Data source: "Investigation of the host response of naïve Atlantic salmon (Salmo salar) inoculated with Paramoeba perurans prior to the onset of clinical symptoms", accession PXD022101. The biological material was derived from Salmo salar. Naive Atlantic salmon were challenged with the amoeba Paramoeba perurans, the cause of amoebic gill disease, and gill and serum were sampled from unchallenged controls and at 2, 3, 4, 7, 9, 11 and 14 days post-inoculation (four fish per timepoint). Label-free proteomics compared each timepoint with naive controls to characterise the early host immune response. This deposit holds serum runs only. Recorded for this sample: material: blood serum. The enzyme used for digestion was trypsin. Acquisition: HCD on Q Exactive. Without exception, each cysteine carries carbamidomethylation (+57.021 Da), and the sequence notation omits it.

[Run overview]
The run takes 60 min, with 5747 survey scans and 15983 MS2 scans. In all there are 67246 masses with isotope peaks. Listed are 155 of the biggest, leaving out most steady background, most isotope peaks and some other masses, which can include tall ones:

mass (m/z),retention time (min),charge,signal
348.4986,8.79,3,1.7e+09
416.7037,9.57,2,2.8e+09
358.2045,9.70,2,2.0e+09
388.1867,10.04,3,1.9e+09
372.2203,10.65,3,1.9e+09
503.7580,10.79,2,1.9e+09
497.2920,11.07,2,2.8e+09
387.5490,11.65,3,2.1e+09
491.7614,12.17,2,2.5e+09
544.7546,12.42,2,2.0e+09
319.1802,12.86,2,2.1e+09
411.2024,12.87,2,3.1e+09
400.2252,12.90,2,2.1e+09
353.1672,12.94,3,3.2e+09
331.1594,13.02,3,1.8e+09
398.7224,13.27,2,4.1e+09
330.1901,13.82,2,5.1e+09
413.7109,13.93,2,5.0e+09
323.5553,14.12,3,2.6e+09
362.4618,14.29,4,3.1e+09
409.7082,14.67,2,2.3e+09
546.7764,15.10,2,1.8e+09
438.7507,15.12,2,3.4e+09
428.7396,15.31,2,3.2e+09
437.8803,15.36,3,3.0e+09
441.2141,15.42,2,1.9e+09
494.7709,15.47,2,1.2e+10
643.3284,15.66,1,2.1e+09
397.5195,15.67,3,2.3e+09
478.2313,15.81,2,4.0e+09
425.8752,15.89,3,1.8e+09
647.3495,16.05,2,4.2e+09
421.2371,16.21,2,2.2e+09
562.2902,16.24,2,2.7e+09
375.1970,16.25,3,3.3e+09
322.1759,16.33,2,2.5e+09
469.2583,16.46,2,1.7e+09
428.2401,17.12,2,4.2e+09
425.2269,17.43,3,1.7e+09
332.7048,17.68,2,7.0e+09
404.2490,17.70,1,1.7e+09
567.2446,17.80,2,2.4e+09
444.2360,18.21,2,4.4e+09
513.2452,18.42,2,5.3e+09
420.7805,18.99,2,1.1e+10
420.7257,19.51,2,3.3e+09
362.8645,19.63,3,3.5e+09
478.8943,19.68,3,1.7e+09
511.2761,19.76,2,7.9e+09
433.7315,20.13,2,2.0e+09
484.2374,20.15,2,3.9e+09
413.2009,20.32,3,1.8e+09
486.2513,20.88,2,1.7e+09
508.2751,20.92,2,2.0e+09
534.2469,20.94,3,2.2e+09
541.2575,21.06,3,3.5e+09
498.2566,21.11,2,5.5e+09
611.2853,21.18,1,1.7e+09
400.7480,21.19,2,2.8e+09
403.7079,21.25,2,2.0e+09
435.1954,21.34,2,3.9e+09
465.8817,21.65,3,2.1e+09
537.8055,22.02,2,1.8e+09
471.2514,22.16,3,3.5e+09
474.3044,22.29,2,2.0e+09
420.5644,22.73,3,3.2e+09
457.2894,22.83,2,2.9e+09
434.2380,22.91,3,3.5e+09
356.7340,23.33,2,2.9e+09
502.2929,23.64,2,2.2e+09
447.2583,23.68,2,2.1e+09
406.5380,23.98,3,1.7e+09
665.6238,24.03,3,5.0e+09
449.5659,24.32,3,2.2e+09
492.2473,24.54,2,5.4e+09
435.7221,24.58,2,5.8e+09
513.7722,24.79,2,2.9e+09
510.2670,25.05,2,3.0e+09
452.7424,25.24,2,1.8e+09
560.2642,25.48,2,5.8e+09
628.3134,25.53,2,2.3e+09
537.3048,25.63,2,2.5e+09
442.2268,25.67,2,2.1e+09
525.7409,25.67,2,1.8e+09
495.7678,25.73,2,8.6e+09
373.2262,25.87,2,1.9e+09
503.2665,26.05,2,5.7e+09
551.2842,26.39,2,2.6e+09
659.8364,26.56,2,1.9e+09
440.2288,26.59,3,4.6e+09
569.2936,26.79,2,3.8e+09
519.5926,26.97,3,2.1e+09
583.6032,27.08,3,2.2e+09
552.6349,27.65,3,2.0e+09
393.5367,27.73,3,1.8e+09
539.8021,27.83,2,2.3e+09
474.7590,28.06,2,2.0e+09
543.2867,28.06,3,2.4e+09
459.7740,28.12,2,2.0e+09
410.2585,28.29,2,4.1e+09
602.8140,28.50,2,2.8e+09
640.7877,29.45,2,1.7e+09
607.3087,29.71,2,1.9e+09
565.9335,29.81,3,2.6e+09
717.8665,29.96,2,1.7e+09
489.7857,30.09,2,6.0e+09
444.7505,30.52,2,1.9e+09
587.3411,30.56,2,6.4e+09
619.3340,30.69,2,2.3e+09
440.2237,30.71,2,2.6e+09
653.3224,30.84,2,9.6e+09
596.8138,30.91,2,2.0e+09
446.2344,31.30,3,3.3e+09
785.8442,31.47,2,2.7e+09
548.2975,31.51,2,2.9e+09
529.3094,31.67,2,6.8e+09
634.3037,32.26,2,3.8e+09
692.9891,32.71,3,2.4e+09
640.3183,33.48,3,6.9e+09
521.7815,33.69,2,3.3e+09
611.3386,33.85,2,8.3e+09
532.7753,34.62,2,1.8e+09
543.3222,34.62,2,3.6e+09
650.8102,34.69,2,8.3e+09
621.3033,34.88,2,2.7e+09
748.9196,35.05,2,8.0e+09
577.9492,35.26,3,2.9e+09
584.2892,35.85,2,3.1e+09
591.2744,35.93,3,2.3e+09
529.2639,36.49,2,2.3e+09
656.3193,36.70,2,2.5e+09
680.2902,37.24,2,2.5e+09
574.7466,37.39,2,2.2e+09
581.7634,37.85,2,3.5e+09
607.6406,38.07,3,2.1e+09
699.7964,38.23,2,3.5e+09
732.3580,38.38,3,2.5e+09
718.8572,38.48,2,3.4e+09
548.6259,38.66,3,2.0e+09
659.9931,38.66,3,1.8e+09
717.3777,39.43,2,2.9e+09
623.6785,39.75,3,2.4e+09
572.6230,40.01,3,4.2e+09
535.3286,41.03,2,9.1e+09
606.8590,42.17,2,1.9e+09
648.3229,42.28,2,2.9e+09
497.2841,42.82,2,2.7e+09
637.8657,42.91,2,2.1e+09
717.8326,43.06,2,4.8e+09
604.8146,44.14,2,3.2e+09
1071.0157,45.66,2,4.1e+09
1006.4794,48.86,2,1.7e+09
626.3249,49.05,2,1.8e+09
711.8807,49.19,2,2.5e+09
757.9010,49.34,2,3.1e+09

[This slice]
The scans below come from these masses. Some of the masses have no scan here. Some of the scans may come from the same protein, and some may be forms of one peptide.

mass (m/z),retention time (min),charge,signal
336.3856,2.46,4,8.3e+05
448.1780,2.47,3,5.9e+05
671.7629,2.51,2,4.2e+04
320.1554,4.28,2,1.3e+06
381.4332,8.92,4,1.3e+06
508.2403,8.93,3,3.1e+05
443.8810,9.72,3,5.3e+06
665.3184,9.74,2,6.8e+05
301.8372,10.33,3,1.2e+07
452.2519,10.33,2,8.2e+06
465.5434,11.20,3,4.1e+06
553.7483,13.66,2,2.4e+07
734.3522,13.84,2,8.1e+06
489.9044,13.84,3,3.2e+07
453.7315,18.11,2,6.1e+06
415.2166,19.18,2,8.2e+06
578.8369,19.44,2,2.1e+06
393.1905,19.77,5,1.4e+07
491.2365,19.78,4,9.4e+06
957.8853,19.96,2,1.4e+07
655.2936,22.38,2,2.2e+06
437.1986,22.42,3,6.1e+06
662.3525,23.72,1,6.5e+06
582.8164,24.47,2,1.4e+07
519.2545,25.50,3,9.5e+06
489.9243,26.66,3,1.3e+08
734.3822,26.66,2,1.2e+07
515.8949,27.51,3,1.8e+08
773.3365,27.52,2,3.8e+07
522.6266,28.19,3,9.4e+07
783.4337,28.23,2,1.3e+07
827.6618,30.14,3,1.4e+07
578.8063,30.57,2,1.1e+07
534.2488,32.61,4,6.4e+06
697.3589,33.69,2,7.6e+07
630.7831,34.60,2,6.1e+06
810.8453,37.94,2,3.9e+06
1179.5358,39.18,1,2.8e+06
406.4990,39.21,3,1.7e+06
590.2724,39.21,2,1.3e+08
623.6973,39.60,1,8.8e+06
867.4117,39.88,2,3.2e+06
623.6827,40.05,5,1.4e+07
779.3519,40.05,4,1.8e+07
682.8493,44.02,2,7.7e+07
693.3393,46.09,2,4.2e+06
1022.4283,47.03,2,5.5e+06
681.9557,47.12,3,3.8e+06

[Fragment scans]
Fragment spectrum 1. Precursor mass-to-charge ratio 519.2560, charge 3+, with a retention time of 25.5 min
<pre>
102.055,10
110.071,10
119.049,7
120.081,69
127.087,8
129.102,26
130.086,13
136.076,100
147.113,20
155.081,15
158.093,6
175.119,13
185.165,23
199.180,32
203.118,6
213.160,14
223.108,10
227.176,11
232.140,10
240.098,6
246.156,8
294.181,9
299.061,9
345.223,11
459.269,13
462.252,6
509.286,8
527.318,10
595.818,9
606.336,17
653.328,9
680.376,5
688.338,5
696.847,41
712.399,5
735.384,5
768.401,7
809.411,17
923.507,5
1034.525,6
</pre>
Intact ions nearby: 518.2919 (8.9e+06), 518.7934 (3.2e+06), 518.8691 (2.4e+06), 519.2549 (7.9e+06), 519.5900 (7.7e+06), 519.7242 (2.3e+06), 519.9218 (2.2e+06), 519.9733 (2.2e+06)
Marked peaks:
imm Y: 136.076
imm F: 120.081
y12++: 696.847
y5: 606.336
y4: 459.269
y1: 175.119
y3: 345.223
a2: 223.108
imm E: 102.055
y2: 232.140
y11++: 653.328
y10++: 595.818
y1-NH3: 158.093
y9: 1034.525
y6: 735.384
y12-NH3++: 688.338
Peptide call: YSDRPTTEFNLGR (prob. 99%)

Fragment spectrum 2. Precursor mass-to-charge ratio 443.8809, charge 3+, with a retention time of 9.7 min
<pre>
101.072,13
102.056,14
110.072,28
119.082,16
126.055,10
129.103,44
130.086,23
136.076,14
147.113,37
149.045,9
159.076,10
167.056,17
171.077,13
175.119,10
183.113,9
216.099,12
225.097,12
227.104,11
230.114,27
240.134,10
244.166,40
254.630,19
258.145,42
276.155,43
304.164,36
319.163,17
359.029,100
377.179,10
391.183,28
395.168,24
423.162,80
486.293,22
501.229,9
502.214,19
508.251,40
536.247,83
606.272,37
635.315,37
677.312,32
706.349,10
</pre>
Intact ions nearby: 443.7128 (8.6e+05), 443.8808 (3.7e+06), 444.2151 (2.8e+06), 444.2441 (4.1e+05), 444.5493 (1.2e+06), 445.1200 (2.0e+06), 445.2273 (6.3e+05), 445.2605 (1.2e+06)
Marked peaks:
b5-H2O: 536.247
b4-H2O: 423.162
y1-H2O: 129.103
y2: 276.155
y2-H2O: 258.145
y5: 606.272
b6-H2O: 635.315
y1: 147.113
y6: 677.312
imm H: 110.072
y3: 391.183
y1-NH3: 130.086
y4-NH3: 502.214
a1: 102.056
imm Q: 101.072
int(SH): 225.097
int(SQ): 216.099
b7-H2O: 706.349
int(AS): 159.076
y4-H2O: 501.229
Peptide call: ESSHIVASQDEK (prob. 90%)

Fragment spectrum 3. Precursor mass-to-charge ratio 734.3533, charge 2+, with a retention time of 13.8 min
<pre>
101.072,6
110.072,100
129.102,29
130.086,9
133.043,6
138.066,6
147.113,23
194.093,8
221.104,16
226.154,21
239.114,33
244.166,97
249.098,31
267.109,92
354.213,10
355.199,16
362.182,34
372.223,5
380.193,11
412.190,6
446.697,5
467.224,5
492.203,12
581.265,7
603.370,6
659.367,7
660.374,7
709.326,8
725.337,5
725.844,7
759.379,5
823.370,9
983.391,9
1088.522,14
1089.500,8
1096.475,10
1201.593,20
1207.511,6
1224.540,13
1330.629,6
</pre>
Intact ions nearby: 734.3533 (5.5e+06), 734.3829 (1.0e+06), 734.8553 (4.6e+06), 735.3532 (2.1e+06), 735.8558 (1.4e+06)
Marked peaks:
imm H: 110.072
y2: 244.166
b2: 267.109
b3-H2O: 362.182
a2: 239.114
b2-H2O: 249.098
y1-H2O: 129.102
y1: 147.113
y2-H2O: 226.154
y10: 1201.593
y3-NH3: 355.199
y9: 1088.522
b10: 1224.540
b8++: 492.203
b3: 380.193
y3-H2O: 354.213
b9: 1096.475
b8: 983.391
y1-NH3: 130.086
b7: 823.370
b6: 709.326
p-NH3++: 725.844
b5: 581.265
b7++: 412.190
b10-NH3: 1207.511
imm Q: 101.072
y11: 1330.629
imm C(cam): 133.043
y6: 759.379
b4: 467.224
y3: 372.223
p-H2O++: 725.337
Peptide call: HELSNQNCLQPK (prob. 99%)

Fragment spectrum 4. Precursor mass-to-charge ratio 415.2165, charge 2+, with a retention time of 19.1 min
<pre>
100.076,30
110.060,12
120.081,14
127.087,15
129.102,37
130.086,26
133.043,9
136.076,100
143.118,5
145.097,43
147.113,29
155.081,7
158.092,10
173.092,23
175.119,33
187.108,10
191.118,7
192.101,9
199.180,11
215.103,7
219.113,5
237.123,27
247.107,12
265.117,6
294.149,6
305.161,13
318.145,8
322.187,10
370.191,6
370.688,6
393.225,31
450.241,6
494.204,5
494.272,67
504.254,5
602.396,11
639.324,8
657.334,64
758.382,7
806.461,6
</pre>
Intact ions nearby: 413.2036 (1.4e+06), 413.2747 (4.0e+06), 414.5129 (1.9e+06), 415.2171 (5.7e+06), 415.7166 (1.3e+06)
Marked peaks:
imm Y: 136.076
y4: 494.272
y5: 657.334
a2: 145.097
y1: 175.119
y3: 393.225
int(TY-CO): 237.123
b2: 173.092
imm F: 120.081
y2-NH3: 305.161
int(TY-H2O): 247.107
y1-NH3: 158.092
y2: 322.187
y5-H2O: 639.324
b3-H2O: 318.145
y6: 758.382
int(AF-CO): 191.118
b2-H2O: 155.081
int(TY): 265.117
y6-H2O++: 370.688
int(AF): 219.113
Peptide call: ATYTAFR (prob. 90%)

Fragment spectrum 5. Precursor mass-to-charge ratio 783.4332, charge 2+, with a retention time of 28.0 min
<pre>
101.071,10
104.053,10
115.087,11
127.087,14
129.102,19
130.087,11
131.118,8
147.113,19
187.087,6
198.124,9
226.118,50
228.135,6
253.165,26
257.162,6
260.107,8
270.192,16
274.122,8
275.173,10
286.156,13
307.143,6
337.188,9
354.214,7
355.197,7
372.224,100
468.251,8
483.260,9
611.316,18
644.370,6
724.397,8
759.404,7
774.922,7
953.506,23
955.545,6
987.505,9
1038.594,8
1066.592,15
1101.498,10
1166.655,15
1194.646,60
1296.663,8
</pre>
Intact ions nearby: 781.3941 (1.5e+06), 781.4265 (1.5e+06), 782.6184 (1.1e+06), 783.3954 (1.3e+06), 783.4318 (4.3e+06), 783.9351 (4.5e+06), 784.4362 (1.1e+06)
Marked peaks:
y3: 372.224
b10: 1194.646
int(QP): 226.118
b2-NH3: 253.165
b8: 953.506
y1: 147.113
y1-H2O: 129.102
b5: 611.316
b2: 270.192
a10: 1166.655
b9: 1066.592
y1-NH3: 130.087
y2: 275.173
imm Q: 101.071
int(QP-CO): 198.124
y4-NH3: 483.260
b8-H2O++: 468.251
a9: 1038.594
y11: 1296.663
b6: 724.397
p-NH3++: 774.922
y3-H2O: 354.214
y3-NH3: 355.197
y2-H2O: 257.162
y8: 955.545
Peptide call: LRPEDITQIQPQK (prob. 99%)

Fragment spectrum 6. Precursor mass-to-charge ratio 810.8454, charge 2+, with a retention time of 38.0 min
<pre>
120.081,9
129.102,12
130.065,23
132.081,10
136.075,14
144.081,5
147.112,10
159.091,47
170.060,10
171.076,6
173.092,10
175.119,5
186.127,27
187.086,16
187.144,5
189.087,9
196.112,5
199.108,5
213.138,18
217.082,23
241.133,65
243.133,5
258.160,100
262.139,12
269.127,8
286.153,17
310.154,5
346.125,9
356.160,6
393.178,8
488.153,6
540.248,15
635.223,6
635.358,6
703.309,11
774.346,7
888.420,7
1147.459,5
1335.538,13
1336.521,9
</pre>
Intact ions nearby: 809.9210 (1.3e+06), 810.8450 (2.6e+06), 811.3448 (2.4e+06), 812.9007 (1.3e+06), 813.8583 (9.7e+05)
Marked peaks:
a2: 258.160
imm W: 159.091
int(TD): 217.082
b2: 286.153
y4: 540.248
imm Y: 136.075
y11: 1335.538
y2: 262.139
y1-H2O: 129.102
y5: 703.309
y1: 147.112
imm F: 120.081
int(ST): 189.087
int(TDE): 346.125
y3: 393.178
y6: 774.346
int(ST-H2O): 171.076
y9: 1147.459
Peptide call: WVSTDEEAYFMDK (prob. 99%)

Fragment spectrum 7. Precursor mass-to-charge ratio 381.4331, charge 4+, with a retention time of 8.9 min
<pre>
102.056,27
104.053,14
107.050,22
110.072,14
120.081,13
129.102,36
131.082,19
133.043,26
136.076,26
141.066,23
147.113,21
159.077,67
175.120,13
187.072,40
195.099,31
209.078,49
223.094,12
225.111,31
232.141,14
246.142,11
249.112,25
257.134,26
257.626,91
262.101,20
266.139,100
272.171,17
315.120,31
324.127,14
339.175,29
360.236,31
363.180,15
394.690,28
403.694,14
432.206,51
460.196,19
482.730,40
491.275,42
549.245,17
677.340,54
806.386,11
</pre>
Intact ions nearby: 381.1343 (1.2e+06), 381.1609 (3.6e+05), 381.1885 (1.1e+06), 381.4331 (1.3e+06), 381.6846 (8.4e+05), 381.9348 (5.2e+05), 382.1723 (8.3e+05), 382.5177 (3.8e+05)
Marked peaks:
y6: 677.340
y8++: 432.206
y4: 491.275
y9++: 482.730
y1-H2O: 129.102
y3: 360.236
y6++: 339.175
y7-H2O++: 394.690
imm E: 102.056
a1: 133.043
y1: 147.113
b4: 460.196
imm M: 104.053
y7++: 403.694
y7: 806.386
y4++: 246.142
Peptide call: CKNGVTGEGEMGRK (prob. 99%)

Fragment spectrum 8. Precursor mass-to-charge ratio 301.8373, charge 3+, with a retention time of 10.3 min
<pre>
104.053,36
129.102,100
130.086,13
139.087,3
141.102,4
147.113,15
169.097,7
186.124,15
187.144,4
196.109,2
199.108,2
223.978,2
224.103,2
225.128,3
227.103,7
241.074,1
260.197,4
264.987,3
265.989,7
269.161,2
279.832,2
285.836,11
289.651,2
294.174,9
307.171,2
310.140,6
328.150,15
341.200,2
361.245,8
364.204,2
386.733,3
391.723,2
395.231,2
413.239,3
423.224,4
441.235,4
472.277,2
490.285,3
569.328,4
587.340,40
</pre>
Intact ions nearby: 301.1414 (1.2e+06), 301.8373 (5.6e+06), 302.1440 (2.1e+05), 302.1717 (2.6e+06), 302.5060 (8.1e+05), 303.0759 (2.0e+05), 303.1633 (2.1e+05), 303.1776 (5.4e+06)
Marked peaks:
y1-H2O: 129.102
y5: 587.340
imm M: 104.053
y1: 147.113
int(PET): 328.150
y1-NH3: 130.086
y5++: 294.174
y3: 361.245
int(PET-H2O): 310.140
y2: 260.197
int(PETI): 441.235
y5-H2O: 569.328
y4: 490.285
y7++: 386.733
y4-H2O: 472.277
Peptide call: MGKPETIK (prob. 99%)

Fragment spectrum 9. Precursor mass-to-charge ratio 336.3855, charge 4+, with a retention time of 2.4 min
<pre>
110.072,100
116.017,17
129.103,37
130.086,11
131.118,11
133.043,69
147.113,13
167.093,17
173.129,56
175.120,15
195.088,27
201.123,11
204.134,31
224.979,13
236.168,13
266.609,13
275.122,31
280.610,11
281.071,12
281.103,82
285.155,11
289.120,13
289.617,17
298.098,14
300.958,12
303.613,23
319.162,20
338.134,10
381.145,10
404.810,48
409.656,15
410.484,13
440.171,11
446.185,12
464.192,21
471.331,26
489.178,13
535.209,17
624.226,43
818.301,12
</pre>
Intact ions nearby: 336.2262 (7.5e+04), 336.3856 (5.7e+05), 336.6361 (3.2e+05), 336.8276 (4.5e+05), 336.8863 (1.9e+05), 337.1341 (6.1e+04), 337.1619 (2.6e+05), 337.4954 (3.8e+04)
Marked peaks:
imm H: 110.072
imm C(cam): 133.043
y4: 624.226
y4-H2O++: 303.613
y3: 464.192
y9++: 535.209
y1: 175.120
y6++: 409.656
y10+++: 410.484
y6: 818.301
y3-H2O: 446.185
b8++: 440.171
y5++: 381.145
y8+++: 338.134
Peptide call: LCGGHGHCECR (prob. 99%)

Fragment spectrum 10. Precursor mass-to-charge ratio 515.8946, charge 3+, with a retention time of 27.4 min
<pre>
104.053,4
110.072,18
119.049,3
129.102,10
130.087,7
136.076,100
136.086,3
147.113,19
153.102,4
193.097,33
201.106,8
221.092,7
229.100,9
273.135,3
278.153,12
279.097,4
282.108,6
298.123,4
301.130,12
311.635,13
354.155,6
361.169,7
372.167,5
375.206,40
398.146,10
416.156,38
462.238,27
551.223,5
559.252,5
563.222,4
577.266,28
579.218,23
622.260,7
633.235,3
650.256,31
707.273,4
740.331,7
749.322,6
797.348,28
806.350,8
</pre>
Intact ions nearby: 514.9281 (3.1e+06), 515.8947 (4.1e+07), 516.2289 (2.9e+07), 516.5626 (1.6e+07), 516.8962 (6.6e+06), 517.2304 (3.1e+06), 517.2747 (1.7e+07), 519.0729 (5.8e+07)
Marked peaks:
imm Y: 136.076
y3: 375.206
b3: 416.156
int(GY-CO): 193.097
b5: 650.256
y5: 577.266
y7: 797.348
y4: 462.238
b4: 579.218
y1: 147.113
imm H: 110.072
y2: 278.153
int(YH): 301.130
b3-H2O: 398.146
y1-H2O: 129.102
int(PM): 229.100
b7: 806.350
int(PM-CO): 201.106
y6: 740.331
a5: 622.260
int(GY): 221.092
y1-NH3: 130.087
b6: 749.322
int(HYA): 372.167
a4: 551.223
y5-H2O: 559.252
b2: 279.097
imm M: 104.053
int(YH-CO): 273.135
Peptide call: DYHYAVGYDSPMK (prob. 99%)

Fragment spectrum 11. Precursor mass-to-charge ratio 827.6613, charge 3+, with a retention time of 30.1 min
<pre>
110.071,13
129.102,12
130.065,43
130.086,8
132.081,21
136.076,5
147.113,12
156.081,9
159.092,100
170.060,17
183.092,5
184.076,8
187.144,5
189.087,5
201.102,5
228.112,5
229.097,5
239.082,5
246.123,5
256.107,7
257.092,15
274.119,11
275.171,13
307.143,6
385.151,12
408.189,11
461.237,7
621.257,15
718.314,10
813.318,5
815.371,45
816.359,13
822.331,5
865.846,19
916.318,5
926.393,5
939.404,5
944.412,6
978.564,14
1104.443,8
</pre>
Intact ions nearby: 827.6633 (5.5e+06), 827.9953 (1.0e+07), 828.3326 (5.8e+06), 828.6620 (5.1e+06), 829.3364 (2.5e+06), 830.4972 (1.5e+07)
Marked peaks:
y14++: 865.846
y1-H2O: 129.102
b3-H2O: 385.151
y1: 147.113
b2: 274.119
y18++: 1104.443
y1-NH3: 130.086
b2-H2O: 256.107
a2: 246.123
Peptide call: LCECSTDEVRTDDLDGNCRK with a calcium ion in place of two protons (+37.947 Da) (unlocalised) (prob. 40%)

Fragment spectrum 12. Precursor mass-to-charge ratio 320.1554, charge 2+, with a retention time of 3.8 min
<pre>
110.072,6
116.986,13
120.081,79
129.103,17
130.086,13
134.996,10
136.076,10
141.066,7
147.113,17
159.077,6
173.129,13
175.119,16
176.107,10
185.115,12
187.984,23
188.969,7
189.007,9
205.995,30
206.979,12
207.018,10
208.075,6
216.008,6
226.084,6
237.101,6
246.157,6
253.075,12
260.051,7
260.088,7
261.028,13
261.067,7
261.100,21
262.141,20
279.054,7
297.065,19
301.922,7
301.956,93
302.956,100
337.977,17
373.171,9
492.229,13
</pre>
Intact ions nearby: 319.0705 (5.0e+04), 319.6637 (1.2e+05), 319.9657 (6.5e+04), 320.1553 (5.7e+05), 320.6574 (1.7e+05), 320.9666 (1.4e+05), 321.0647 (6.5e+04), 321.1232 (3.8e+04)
Marked peaks: none made
Peptide call: unknown

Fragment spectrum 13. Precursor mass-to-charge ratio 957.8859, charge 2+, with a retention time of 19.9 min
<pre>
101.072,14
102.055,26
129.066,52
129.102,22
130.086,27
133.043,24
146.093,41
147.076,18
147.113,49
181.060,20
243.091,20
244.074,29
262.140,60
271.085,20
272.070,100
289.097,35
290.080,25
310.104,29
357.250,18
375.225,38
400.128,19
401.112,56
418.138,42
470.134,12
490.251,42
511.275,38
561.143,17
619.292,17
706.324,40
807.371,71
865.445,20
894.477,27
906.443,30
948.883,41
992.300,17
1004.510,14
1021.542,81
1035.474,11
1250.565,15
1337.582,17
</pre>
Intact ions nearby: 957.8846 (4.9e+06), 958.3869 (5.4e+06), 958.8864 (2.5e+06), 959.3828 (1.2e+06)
Marked peaks:
b2-NH3: 272.070
y7: 807.371
y2: 262.140
b3-NH3: 401.112
y1: 147.113
b3: 418.138
y4: 490.251
p-H2O++: 948.883
y6: 706.324
y3: 375.225
b2: 289.097
y8: 906.443
y1-NH3: 130.086
imm E: 102.055
int(CE): 290.080
imm C(cam): 133.043
y1-H2O: 129.102
b2-H2O: 271.085
b3-H2O: 400.128
b8-NH3: 992.300
y12: 1337.582
b4-NH3: 561.143
y5: 619.292
y11: 1250.565
a1: 101.072
y9: 1035.474
Peptide call: QCECSTNEVTSEDLDK (prob. 99%)

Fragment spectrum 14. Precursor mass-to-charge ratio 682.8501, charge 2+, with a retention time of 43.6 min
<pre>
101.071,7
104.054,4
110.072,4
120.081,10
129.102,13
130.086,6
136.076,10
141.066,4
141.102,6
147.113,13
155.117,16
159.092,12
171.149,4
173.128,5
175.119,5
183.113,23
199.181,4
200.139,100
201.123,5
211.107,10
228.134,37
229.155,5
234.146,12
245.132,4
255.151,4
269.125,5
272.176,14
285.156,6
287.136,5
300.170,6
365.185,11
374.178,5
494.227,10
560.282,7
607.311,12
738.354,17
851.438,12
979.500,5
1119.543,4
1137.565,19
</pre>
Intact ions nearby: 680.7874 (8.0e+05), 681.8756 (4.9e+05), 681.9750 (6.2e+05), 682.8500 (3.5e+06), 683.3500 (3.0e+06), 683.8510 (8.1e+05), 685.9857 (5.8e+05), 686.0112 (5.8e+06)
Marked peaks:
a2: 200.139
b2: 228.134
y10: 1137.565
y6: 738.354
y1-H2O: 129.102
y1: 147.113
y2: 234.146
y5: 607.311
y7: 851.438
y3: 365.185
b2-NH3: 211.107
y4: 494.227
y10-H2O++: 560.282
imm Q: 101.071
b3: 285.156
y1-NH3: 130.086
y8: 979.500
int(GTQ): 287.136
int(GTQ-H2O): 269.125
imm M: 104.054
int(LM): 245.132
Peptide call: NLGTQLMLEMSK (prob. 99%)

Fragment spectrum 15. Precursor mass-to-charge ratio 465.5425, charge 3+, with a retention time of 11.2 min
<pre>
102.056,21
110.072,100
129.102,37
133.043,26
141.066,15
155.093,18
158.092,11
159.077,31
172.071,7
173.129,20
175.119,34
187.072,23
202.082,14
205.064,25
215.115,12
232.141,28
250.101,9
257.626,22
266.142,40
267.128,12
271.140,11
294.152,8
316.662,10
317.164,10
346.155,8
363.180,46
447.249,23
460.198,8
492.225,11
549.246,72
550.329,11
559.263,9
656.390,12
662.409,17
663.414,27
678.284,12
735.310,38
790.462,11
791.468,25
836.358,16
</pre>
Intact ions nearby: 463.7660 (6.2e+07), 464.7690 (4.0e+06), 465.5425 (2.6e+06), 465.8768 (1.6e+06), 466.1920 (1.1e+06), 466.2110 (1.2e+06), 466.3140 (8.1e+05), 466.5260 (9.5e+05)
Compared with scan 7, the neutral mass is about 128.10 Da lighter. Shared peaks include that scan's b4. Moved by the same mass: that scan's y3 to 232.141 (y2 here), y4 to 363.180 (y3 here), y6 to 549.246 (y5 here), y7 to 678.284 (y6 here).
Marked peaks:
y5: 549.246
y3: 363.180
y7: 735.310
y1: 175.119
y2: 232.141
a1: 133.043
imm E: 102.056
y8: 836.358
y6: 678.284
y2-NH3: 215.115
y1-NH3: 158.092
int(NGV): 271.140
y4: 492.225
b5: 559.263
y3-NH3: 346.155
b4: 460.198
Peptide call: CKNGVTGEGEMGR (prob. 98%)

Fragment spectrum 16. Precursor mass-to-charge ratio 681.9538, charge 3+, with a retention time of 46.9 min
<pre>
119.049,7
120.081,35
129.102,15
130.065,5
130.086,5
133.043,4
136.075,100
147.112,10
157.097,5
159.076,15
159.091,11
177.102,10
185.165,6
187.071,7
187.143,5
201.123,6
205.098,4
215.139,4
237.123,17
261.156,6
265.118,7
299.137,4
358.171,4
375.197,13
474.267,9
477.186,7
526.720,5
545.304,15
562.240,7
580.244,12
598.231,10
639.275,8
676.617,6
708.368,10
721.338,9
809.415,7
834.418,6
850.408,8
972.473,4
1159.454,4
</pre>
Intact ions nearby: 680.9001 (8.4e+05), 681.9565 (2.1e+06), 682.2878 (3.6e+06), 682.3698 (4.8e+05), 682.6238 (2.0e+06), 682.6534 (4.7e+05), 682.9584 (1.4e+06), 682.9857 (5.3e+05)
Marked peaks:
imm Y: 136.075
imm F: 120.081
int(YT-CO): 237.123
y5: 545.304
y1-H2O: 129.102
a2: 159.076
y3: 375.197
imm W: 159.091
y1: 147.112
y6: 708.368
y4: 474.267
y7: 809.415
b2: 187.071
int(YT): 265.118
y2: 261.156
y1-NH3: 130.086
y3-NH3: 358.171
y8: 972.473
imm C(cam): 133.043
Peptide call: DANDCWFYYTYAVNNK (prob. 99%)

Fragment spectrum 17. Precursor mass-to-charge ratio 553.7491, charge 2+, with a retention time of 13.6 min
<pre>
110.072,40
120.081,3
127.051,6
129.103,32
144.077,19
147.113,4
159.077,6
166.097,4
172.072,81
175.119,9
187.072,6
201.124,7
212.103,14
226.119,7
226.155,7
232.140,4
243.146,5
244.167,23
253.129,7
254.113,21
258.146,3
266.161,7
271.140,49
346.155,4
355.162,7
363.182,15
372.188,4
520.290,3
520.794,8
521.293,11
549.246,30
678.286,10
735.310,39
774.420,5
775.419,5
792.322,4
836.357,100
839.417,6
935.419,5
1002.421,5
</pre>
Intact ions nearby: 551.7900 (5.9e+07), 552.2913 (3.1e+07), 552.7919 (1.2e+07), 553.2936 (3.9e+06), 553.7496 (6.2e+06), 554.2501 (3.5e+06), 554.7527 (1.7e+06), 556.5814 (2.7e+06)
Compared with scan 15, this peptide measures about 288.12 Da lighter. Shared peaks include that scan's y1, y2, y3, y5, y6, y7 and y8. Shifted by that mass: scan 15's b4 to 172.072 (b2 here), b5 to 271.140 (b3 here).
Marked peaks:
y8: 836.357
b2: 172.072
b3: 271.140
y7: 735.310
y5: 549.246
b3-NH3: 254.113
a2: 144.077
y3: 363.182
y6: 678.286
y1: 175.119
b3-H2O: 253.129
b4-NH3: 355.162
int(VT): 201.124
int(GE): 187.072
int(TG): 159.077
y9: 935.419
a3: 243.146
y2: 232.140
y3-NH3: 346.155
b4: 372.188
int(GVT): 258.146
Peptide call: NGVTGEGEMGR (prob. 99%)

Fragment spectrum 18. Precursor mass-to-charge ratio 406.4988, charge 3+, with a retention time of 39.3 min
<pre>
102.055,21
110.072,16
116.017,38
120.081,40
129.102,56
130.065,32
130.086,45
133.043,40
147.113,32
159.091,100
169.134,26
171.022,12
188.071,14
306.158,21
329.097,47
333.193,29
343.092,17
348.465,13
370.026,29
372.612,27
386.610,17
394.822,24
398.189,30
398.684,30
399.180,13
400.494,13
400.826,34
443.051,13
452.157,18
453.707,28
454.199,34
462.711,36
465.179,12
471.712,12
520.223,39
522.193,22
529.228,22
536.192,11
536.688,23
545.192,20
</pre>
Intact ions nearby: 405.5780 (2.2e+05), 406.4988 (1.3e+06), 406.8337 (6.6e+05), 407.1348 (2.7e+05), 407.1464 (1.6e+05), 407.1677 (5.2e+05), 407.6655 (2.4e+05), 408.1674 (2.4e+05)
Marked peaks:
imm W: 159.091
y1-H2O: 129.102
y1-NH3: 130.086
a1: 133.043
y8-H2O++: 520.223
y7-H2O++: 462.711
p-NH3+++: 400.826
y1: 147.113
y2: 333.193
y8++: 529.228
imm E: 102.055
p-H2O+++: 400.494
b3: 443.051
y7++: 471.712
Peptide call: CDELESLWK with a calcium ion in place of two protons (+37.947 Da); the site is not settled (prob. 90%)

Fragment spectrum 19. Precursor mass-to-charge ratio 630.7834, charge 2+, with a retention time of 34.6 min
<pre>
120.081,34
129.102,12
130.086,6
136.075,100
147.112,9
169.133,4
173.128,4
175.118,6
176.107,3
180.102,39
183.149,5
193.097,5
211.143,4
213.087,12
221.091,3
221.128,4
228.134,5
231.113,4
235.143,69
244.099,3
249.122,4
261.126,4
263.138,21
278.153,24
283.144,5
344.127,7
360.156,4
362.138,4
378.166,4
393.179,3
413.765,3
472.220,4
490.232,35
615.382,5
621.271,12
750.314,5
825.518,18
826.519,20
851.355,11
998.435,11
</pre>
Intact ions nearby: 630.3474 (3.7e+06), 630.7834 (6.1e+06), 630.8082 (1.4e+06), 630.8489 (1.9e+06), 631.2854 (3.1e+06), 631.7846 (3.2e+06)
Marked peaks:
imm Y: 136.075
a2: 235.143
y4: 490.232
imm F: 120.081
y2: 278.153
b2: 263.138
y5: 621.271
y1-H2O: 129.102
int(PD): 213.087
y7: 851.355
y8: 998.435
y1: 147.112
int(MPD): 344.127
y1-NH3: 130.086
y6: 750.314
int(FTE): 378.166
int(FTE-H2O): 360.156
y2-NH3: 261.126
int(FT-CO): 221.128
int(FT): 249.122
int(FT-H2O): 231.113
y4-H2O: 472.220
int(TEM): 362.138
y3: 393.179
Peptide call: VYFTEMPDMK (prob. 99%)

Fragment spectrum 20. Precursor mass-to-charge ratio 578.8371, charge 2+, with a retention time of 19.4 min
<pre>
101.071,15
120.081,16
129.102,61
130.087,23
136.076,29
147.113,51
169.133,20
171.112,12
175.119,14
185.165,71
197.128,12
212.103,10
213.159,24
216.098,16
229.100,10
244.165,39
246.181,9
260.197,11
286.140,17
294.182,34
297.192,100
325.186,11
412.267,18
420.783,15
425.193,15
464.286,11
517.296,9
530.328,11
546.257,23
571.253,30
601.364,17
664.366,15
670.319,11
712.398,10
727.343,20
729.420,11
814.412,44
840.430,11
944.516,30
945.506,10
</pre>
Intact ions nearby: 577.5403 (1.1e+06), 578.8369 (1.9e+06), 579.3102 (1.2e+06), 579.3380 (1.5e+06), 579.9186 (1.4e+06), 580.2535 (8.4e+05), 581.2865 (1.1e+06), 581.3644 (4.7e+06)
Marked peaks:
a2: 185.165
y1-H2O: 129.102
y1: 147.113
y9: 944.516
b2: 213.159
y1-NH3: 130.087
y6: 601.364
imm Q: 101.071
y7: 729.420
y5: 530.328
y7-NH3: 712.398
y2: 246.181
Peptide call: VLSQQAANVVK (prob. 99%)

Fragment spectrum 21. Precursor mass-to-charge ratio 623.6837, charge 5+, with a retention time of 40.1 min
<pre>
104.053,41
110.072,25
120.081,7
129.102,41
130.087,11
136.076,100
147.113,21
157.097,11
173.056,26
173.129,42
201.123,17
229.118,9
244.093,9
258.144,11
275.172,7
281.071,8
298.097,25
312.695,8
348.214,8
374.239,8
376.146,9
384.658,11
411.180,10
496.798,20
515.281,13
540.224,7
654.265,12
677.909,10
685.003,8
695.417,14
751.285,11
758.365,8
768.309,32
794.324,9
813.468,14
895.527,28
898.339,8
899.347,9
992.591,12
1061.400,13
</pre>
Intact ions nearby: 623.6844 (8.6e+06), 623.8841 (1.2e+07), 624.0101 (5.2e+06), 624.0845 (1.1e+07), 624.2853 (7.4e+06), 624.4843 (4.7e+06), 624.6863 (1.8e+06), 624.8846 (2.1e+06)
Marked peaks:
imm Y: 136.076
int(SI-CO): 173.129
y1-H2O: 129.102
imm M: 104.053
b6: 768.309
y8: 895.527
b2: 298.097
imm H: 110.072
y1: 147.113
y9++: 496.798
int(SI): 201.123
y6: 695.417
b5: 654.265
y9: 992.591
b6++: 384.658
y1-NH3: 130.087
b6-NH3: 751.285
y2-NH3: 258.144
b3: 411.180
b7: 899.347
int(EN): 244.093
b6-NH3++: 376.146
y3: 374.239
y5++: 312.695
y6++: 348.214
y17+++: 685.003
y2: 275.172
b4: 540.224
Peptide call: CHLENNMYTMSHYYDYPSIAHLVQK (prob. 99%)

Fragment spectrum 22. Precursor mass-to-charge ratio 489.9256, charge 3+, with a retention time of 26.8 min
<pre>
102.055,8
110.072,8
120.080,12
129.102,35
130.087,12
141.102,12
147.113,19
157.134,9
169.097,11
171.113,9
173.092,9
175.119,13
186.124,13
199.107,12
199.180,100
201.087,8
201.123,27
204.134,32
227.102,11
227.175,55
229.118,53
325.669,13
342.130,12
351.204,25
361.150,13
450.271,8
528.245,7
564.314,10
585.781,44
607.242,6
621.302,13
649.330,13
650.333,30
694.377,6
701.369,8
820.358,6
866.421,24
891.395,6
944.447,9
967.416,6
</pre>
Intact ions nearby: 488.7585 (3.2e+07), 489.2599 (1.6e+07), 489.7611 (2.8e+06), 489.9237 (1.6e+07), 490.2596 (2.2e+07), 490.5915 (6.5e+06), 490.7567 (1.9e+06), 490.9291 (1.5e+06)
Marked peaks:
a2: 199.180
b2: 227.175
y10++: 585.781
y1-H2O: 129.102
y2: 204.134
y3: 351.204
y1: 147.113
y11++: 621.302
y2-H2O: 186.124
y1-NH3: 130.087
imm F: 120.080
int(PE-CO): 199.107
int(AP-CO): 141.102
int(PED): 342.130
int(PE): 227.102
int(AP): 169.097
y5: 564.314
imm E: 102.055
y6: 701.369
imm H: 110.072
y4: 450.271
y9-H2O++: 528.245
Peptide call: LLAPEDQHNVFGK (prob. 99%)

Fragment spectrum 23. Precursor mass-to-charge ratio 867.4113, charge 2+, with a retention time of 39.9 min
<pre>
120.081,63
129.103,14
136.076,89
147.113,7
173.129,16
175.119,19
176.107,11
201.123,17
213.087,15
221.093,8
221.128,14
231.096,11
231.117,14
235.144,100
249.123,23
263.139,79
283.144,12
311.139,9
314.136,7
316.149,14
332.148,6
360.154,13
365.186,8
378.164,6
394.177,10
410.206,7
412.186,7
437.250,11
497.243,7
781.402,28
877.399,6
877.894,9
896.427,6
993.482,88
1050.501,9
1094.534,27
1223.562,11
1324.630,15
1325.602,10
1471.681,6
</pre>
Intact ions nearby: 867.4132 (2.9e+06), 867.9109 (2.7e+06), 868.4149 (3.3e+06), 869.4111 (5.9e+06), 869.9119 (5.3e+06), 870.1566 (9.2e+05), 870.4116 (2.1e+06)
Marked peaks:
a2: 235.144
imm Y: 136.076
y8: 993.482
b2: 263.139
imm F: 120.081
y6: 781.402
y9: 1094.534
int(FT): 249.123
y1: 175.119
y11: 1324.630
int(PD): 213.087
int(FT-CO): 221.128
int(FTE-H2O): 360.154
int(YF-CO): 283.144
int(TE): 231.096
y10: 1223.562
y3: 437.250
int(YFT-H2O): 394.177
int(YF): 311.139
int(TPD): 314.136
y8++: 497.243
b3: 410.206
int(YFT): 412.186
y7: 896.427
int(FTE): 378.164
y12: 1471.681
int(TET): 332.148
Peptide call: VYFTETPDMNVYVR (prob. 99%)

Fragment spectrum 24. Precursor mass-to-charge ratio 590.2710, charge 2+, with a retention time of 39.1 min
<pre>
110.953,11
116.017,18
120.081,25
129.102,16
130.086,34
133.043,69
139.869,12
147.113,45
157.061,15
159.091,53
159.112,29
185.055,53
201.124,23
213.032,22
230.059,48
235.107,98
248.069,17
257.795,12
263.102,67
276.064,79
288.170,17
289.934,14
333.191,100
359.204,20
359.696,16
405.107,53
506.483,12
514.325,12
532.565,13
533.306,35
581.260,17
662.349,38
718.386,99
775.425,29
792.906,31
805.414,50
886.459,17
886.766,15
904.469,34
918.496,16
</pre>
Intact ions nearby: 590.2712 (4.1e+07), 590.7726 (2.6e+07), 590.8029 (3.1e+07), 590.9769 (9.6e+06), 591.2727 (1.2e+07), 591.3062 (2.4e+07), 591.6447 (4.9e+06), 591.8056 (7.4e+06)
Compared with scan 18, this peptide measures about 37.95 Da lighter. Recurring here: that scan's y1 and y2. Moved by the same mass: that scan's b3 to 405.107.
Marked peaks:
y2: 333.191
b2: 276.064
a1: 133.043
imm W: 159.091
b3: 405.107
y1: 147.113
y5: 662.349
y4: 533.306
y1-NH3: 130.086
y7: 904.469
int(SL): 201.124
a2: 248.069
y7-H2O: 886.459
p-H2O++: 581.260
y1-H2O: 129.102
Peptide call: CDELESLWK (prob. 99%)
Further peaks fit a co-eluting peptide: DFLSPYVSPR [z=2] - b2 263.102, y3 359.204, y6 718.386, y7 805.414, y8 918.496

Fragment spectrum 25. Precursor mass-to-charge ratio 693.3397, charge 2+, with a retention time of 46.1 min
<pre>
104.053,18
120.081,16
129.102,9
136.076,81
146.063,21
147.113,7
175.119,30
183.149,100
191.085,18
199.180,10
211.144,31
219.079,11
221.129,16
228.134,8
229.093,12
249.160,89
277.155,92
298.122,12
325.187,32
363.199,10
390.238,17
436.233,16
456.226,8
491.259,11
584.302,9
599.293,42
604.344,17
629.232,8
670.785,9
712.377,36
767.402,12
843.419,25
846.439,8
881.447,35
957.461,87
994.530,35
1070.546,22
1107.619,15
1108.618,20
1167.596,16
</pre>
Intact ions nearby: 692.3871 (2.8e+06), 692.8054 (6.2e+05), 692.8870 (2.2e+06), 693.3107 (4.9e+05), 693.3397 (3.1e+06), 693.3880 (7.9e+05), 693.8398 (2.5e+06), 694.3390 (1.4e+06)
Marked peaks:
int(PI-CO): 183.149
int(LY): 277.155
int(LY-CO): 249.160
y7: 957.461
imm Y: 136.076
y4: 599.293
y5: 712.377
int(PIN): 325.187
int(PI): 211.144
y1: 175.119
y6: 843.419
y8: 1070.546
imm M: 104.053
a2: 191.085
y3: 436.233
y9: 1167.596
imm F: 120.081
b3-H2O: 298.122
b2: 219.079
y9++: 584.302
int(PINM): 456.226
int(IN): 228.134
Peptide call: MSPINMLYFNR (prob. 99%)

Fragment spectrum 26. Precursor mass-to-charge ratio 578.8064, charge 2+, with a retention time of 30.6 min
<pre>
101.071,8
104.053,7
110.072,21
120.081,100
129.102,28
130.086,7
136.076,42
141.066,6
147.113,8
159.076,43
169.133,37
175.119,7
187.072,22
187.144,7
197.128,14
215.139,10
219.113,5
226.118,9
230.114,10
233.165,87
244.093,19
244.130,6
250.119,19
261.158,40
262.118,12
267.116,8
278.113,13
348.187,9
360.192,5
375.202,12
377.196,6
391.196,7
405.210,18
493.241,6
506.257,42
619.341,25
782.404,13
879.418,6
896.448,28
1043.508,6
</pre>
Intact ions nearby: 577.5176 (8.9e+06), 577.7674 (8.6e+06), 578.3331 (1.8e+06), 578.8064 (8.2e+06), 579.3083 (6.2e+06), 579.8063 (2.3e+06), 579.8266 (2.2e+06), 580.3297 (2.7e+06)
Marked peaks:
imm F: 120.081
a2: 233.165
int(TG): 159.076
imm Y: 136.076
y5: 506.257
b2: 261.158
b8: 896.448
y1-H2O: 129.102
y6: 619.341
int(NY-CO): 250.119
y4: 405.210
int(IT-H2O): 197.128
y7: 782.404
int(NY): 278.113
int(FN): 262.118
b3: 375.202
int(IT): 215.139
y3: 348.187
y1: 147.113
y1-NH3: 130.086
int(IT-CO): 187.144
int(NYI): 391.196
int(TG-H2O): 141.066
y9: 1043.508
b8-NH3: 879.418
y2-NH3: 244.130
Peptide call: LFNYITGSNK (prob. 90%)

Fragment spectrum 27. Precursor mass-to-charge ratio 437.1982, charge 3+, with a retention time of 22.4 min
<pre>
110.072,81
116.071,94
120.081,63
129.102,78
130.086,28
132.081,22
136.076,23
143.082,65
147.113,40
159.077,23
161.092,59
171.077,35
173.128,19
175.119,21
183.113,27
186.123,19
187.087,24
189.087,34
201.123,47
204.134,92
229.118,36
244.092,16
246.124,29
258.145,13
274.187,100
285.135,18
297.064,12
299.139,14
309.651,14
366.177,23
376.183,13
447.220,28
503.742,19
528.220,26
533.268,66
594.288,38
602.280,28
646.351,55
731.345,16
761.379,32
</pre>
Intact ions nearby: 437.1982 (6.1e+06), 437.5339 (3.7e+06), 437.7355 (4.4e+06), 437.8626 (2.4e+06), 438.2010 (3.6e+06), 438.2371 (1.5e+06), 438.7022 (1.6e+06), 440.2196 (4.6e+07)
Marked peaks:
y2: 204.134
imm H: 110.072
y1-H2O: 129.102
imm F: 120.081
a2: 161.092
y1: 147.113
y6: 594.288
b2-H2O: 171.077
b2: 189.087
y5: 447.220
y1-NH3: 130.086
y7++: 366.177
y2-H2O: 186.123
y10++: 503.742
int(DAG): 244.092
y7: 731.345
y4: 376.183
Peptide call: STDAGFHFAGDGK (prob. 99%)

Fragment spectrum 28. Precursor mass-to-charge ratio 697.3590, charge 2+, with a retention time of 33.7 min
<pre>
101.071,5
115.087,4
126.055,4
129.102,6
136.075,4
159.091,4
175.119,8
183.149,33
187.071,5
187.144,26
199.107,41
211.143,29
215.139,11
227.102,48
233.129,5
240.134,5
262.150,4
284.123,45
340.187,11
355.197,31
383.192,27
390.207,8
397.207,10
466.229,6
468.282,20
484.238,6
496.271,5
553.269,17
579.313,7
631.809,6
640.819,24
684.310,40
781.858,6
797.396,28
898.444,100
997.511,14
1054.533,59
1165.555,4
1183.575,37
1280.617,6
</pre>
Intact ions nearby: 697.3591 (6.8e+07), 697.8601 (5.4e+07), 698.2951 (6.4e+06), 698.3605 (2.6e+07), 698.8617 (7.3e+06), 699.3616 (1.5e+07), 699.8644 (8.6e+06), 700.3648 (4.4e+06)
Marked peaks:
y7: 898.444
y9: 1054.533
int(PE): 227.102
int(PEG): 284.123
int(PE-CO): 199.107
y5: 684.310
y10: 1183.575
a2: 183.149
b2: 211.143
y6: 797.396
int(PEGV): 383.192
int(TI-CO): 187.144
y11++: 640.819
a5: 468.282
y4: 553.269
y8: 997.511
b3: 340.187
int(TI): 215.139
b4: 397.207
y1: 175.119
y3: 390.207
b6-H2O: 579.313
int(PEGVT): 484.238
y11: 1280.617
y11-H2O++: 631.809
int(EG): 187.071
imm Q: 101.071
b5: 496.271
y2: 262.150
imm Y: 136.075
y10-H2O: 1165.555
Peptide call: LPEGVTIMYQSR (prob. 99%)

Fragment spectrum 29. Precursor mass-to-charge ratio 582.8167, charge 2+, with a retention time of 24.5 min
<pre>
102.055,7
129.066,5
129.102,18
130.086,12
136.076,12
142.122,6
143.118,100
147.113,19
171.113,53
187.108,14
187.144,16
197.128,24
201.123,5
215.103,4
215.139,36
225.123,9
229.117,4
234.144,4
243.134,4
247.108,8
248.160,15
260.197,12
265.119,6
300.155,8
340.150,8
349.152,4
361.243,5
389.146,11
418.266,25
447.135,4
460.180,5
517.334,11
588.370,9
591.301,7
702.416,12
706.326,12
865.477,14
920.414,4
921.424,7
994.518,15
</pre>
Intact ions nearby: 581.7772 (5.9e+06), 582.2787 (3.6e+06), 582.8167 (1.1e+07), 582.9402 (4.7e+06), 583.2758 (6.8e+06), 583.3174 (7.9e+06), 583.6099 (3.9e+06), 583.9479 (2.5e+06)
Marked peaks:
a2: 143.118
b2: 171.113
int(LT): 215.139
y4: 418.266
int(LT-H2O): 197.128
y1: 147.113
y1-H2O: 129.102
int(LT-CO): 187.144
y2: 248.160
y9: 994.518
y8: 865.477
y1-NH3: 130.086
y7: 702.416
imm Y: 136.076
y5: 517.334
y6: 588.370
b3: 300.155
imm E: 102.055
int(VE-CO): 201.123
y3: 361.243
int(VE): 229.117
int(YNA): 349.152
Peptide call: AVEYNAVGLTK (prob. 99%)

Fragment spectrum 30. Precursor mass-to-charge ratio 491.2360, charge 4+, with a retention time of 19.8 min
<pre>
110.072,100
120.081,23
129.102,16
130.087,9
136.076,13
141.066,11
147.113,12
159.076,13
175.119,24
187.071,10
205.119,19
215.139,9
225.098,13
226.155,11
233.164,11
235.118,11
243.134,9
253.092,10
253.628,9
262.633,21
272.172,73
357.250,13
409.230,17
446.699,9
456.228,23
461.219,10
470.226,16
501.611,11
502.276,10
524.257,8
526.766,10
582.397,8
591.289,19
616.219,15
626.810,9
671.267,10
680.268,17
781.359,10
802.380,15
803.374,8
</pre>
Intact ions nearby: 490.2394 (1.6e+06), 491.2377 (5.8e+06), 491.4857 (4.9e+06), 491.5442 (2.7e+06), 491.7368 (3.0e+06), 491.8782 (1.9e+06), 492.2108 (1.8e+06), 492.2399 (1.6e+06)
Marked peaks:
imm H: 110.072
y2: 272.172
y1: 175.119
imm F: 120.081
y4++: 262.633
y3++: 205.119
b11++: 591.289
y3: 409.230
b9++: 470.226
b8: 802.380
a2: 159.076
int(SH): 225.098
int(HP): 235.118
y7: 781.359
b9-H2O++: 461.219
b10++: 526.766
b2: 187.071
int(DH): 253.092
y8-H2O++: 446.699
y4-H2O++: 253.628
int(LE): 243.134
int(LE-CO): 215.139
b12++: 626.810
y4: 524.257
Peptide call: ADRPGFASHLEAADDHPR (prob. 99%)

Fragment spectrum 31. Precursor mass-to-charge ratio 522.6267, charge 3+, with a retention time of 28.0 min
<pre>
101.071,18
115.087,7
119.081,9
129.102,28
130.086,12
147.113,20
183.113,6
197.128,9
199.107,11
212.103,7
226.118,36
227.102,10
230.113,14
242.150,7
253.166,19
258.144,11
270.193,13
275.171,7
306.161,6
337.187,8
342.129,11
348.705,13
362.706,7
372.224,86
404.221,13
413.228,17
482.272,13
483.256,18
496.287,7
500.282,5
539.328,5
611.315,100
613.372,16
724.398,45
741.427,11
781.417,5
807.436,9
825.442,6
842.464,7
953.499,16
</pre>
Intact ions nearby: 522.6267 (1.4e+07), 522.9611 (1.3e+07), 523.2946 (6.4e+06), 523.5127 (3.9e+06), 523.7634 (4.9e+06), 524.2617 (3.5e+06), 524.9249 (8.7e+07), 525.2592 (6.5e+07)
Same neutral mass as scan 5, at another charge and at about the same time. The peaks in common include that scan's b2, b5, b6, b8, y1, y2 and y3.
Marked peaks:
b5: 611.315
y3: 372.224
b6: 724.398
int(QP): 226.118
y1-H2O: 129.102
y1: 147.113
b2-NH3: 253.166
y4-NH3: 483.256
imm Q: 101.071
b7++: 413.228
y5: 613.372
b8: 953.499
int(TQ): 230.113
b2: 270.193
y4-H2O: 482.272
b7-H2O++: 404.221
y1-NH3: 130.086
int(PED): 342.129
y6: 741.427
int(PE-CO): 199.107
y2-NH3: 258.144
int(PE): 227.102
b7-H2O: 807.436
b4: 496.287
b6++: 362.706
int(TQ-H2O): 212.103
int(QI): 242.150
y2: 275.171
b5++: 306.161
b7: 825.442
y4: 500.282
Peptide call: LRPEDITQIQPQK (prob. 99%)

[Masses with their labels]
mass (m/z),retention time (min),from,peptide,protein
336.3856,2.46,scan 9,LCGGHGHCECR,ITB1
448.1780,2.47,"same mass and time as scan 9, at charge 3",LCGGHGHCECR,ITB1
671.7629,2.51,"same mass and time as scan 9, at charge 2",LCGGHGHCECR,ITB1
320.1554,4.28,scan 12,unknown,-
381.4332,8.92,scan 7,CKNGVTGEGEMGRK,ITB1
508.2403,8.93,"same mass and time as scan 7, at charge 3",CKNGVTGEGEMGRK,ITB1
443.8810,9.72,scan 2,ESSHIVASQDEK,Saxitoxin and tetrodotoxin-binding protein 2 (A0A1S3RTD1)
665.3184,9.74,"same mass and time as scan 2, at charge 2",ESSHIVASQDEK,Saxitoxin and tetrodotoxin-binding protein 2 (A0A1S3RTD1)
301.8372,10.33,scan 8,MGKPETIK,ITB1
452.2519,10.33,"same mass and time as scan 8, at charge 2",MGKPETIK,ITB1
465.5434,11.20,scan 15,CKNGVTGEGEMGR,ITB1
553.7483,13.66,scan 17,NGVTGEGEMGR,ITB1
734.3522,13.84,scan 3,HELSNQNCLQPK,L-rhamnose-binding lectin CSL1 isoform X1 (A0A1S3SC33)
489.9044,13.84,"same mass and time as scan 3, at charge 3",HELSNQNCLQPK,L-rhamnose-binding lectin CSL1 isoform X1 (A0A1S3SC33)
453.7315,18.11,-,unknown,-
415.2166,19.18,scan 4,ATYTAFR,a variant or close relative of HEBP2
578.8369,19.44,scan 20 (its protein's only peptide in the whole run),VLSQQAANVVK,Adenylosuccinate lyase (A0A1S3R6Y8) (rests on one peptide)
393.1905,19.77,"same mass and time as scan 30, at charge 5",ADRPGFASHLEAADDHPR,ITB1
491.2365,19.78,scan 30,ADRPGFASHLEAADDHPR,ITB1
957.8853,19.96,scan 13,QCECSTNEVTSEDLDK,ITB1
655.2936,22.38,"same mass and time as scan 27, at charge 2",STDAGFHFAGDGK,ITB1
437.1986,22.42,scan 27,STDAGFHFAGDGK,ITB1
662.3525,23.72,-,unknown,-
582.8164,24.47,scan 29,AVEYNAVGLTK,Collagen alpha-1(XXII) chain isoform X1 (A0A1S3M3L4)
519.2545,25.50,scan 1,YSDRPTTEFNLGR,Collagen alpha-1(XXII) chain isoform X1 (A0A1S3M3L4)
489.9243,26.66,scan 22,LLAPEDQHNVFGK,Saxitoxin and tetrodotoxin-binding protein 2 (A0A1S3RTD1)
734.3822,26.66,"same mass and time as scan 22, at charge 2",LLAPEDQHNVFGK,Saxitoxin and tetrodotoxin-binding protein 2 (A0A1S3RTD1)
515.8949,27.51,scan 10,DYHYAVGYDSPMK,HEBP2
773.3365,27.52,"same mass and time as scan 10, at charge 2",DYHYAVGYDSPMK,HEBP2
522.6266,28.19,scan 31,LRPEDITQIQPQK,ITB1
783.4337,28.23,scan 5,LRPEDITQIQPQK,ITB1
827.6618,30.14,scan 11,"LCECSTDEVRTDDLDGNCRK, carrying a calcium ion in place of two protons (+37.947 Da) at an undetermined site (only a guess)","a variant or close relative of ITB1, if the peptide is right"
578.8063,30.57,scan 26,LFNYITGSNK,a variant or close relative of HEBP2
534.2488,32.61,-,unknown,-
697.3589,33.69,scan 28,LPEGVTIMYQSR,ITB1
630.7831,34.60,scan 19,VYFTEMPDMK,a variant or close relative of HEBP2
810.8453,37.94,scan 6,WVSTDEEAYFMDK,a variant or close relative of HEBP2
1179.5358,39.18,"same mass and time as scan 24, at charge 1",CDELESLWK,ITB1
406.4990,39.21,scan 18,CDELESLWK with a calcium ion in place of two protons (+37.947 Da) (unlocalised),ITB1
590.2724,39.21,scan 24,CDELESLWK,ITB1
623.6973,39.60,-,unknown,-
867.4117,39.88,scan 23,VYFTETPDMNVYVR,HEBP2
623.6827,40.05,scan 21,CHLENNMYTMSHYYDYPSIAHLVQK,ITB1
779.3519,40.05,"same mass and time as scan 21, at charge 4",CHLENNMYTMSHYYDYPSIAHLVQK,ITB1
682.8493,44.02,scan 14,NLGTQLMLEMSK,ITB1
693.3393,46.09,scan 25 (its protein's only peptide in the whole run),MSPINMLYFNR,GDF-8 (rests on one peptide)
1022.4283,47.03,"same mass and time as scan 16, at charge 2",DANDCWFYYTYAVNNK,ITB1
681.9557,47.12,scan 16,DANDCWFYYTYAVNNK,ITB1

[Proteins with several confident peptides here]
- Scans 1 and 29: 2 peptides of Collagen alpha-1(XXII) chain isoform X1 (LOC106570233, A0A1S3M3L4). These scans cover residues 83-95 and 337-347 of its 1624 residues.
- Scans 2 and 22: 2 peptides of Saxitoxin and tetrodotoxin-binding protein 2 (LOC106604696, A0A1S3RTD1). These scans cover residues 31-43 and 188-199 of its 203 residues.
- Scans 4, 6, 10, 19, 23 and 26: 6 peptides of Heme-binding protein 1 (HEBP2, B5XAZ1) or of its close relatives.
- Scans 5, 7, 8, 9, 13, 14, 15, 16, 17, 18, 21, 24, 27, 28, 30 and 31: 14 peptides of Integrin beta (ITB1, C0HBK5). These scans cover residues 76-84, 117-129, 175-186, 277-289, 301-325, 389-414, 438-445, 500-515, 568-578, 696-711 and 743-760 of its 767 residues. Scan 11 may belong here too.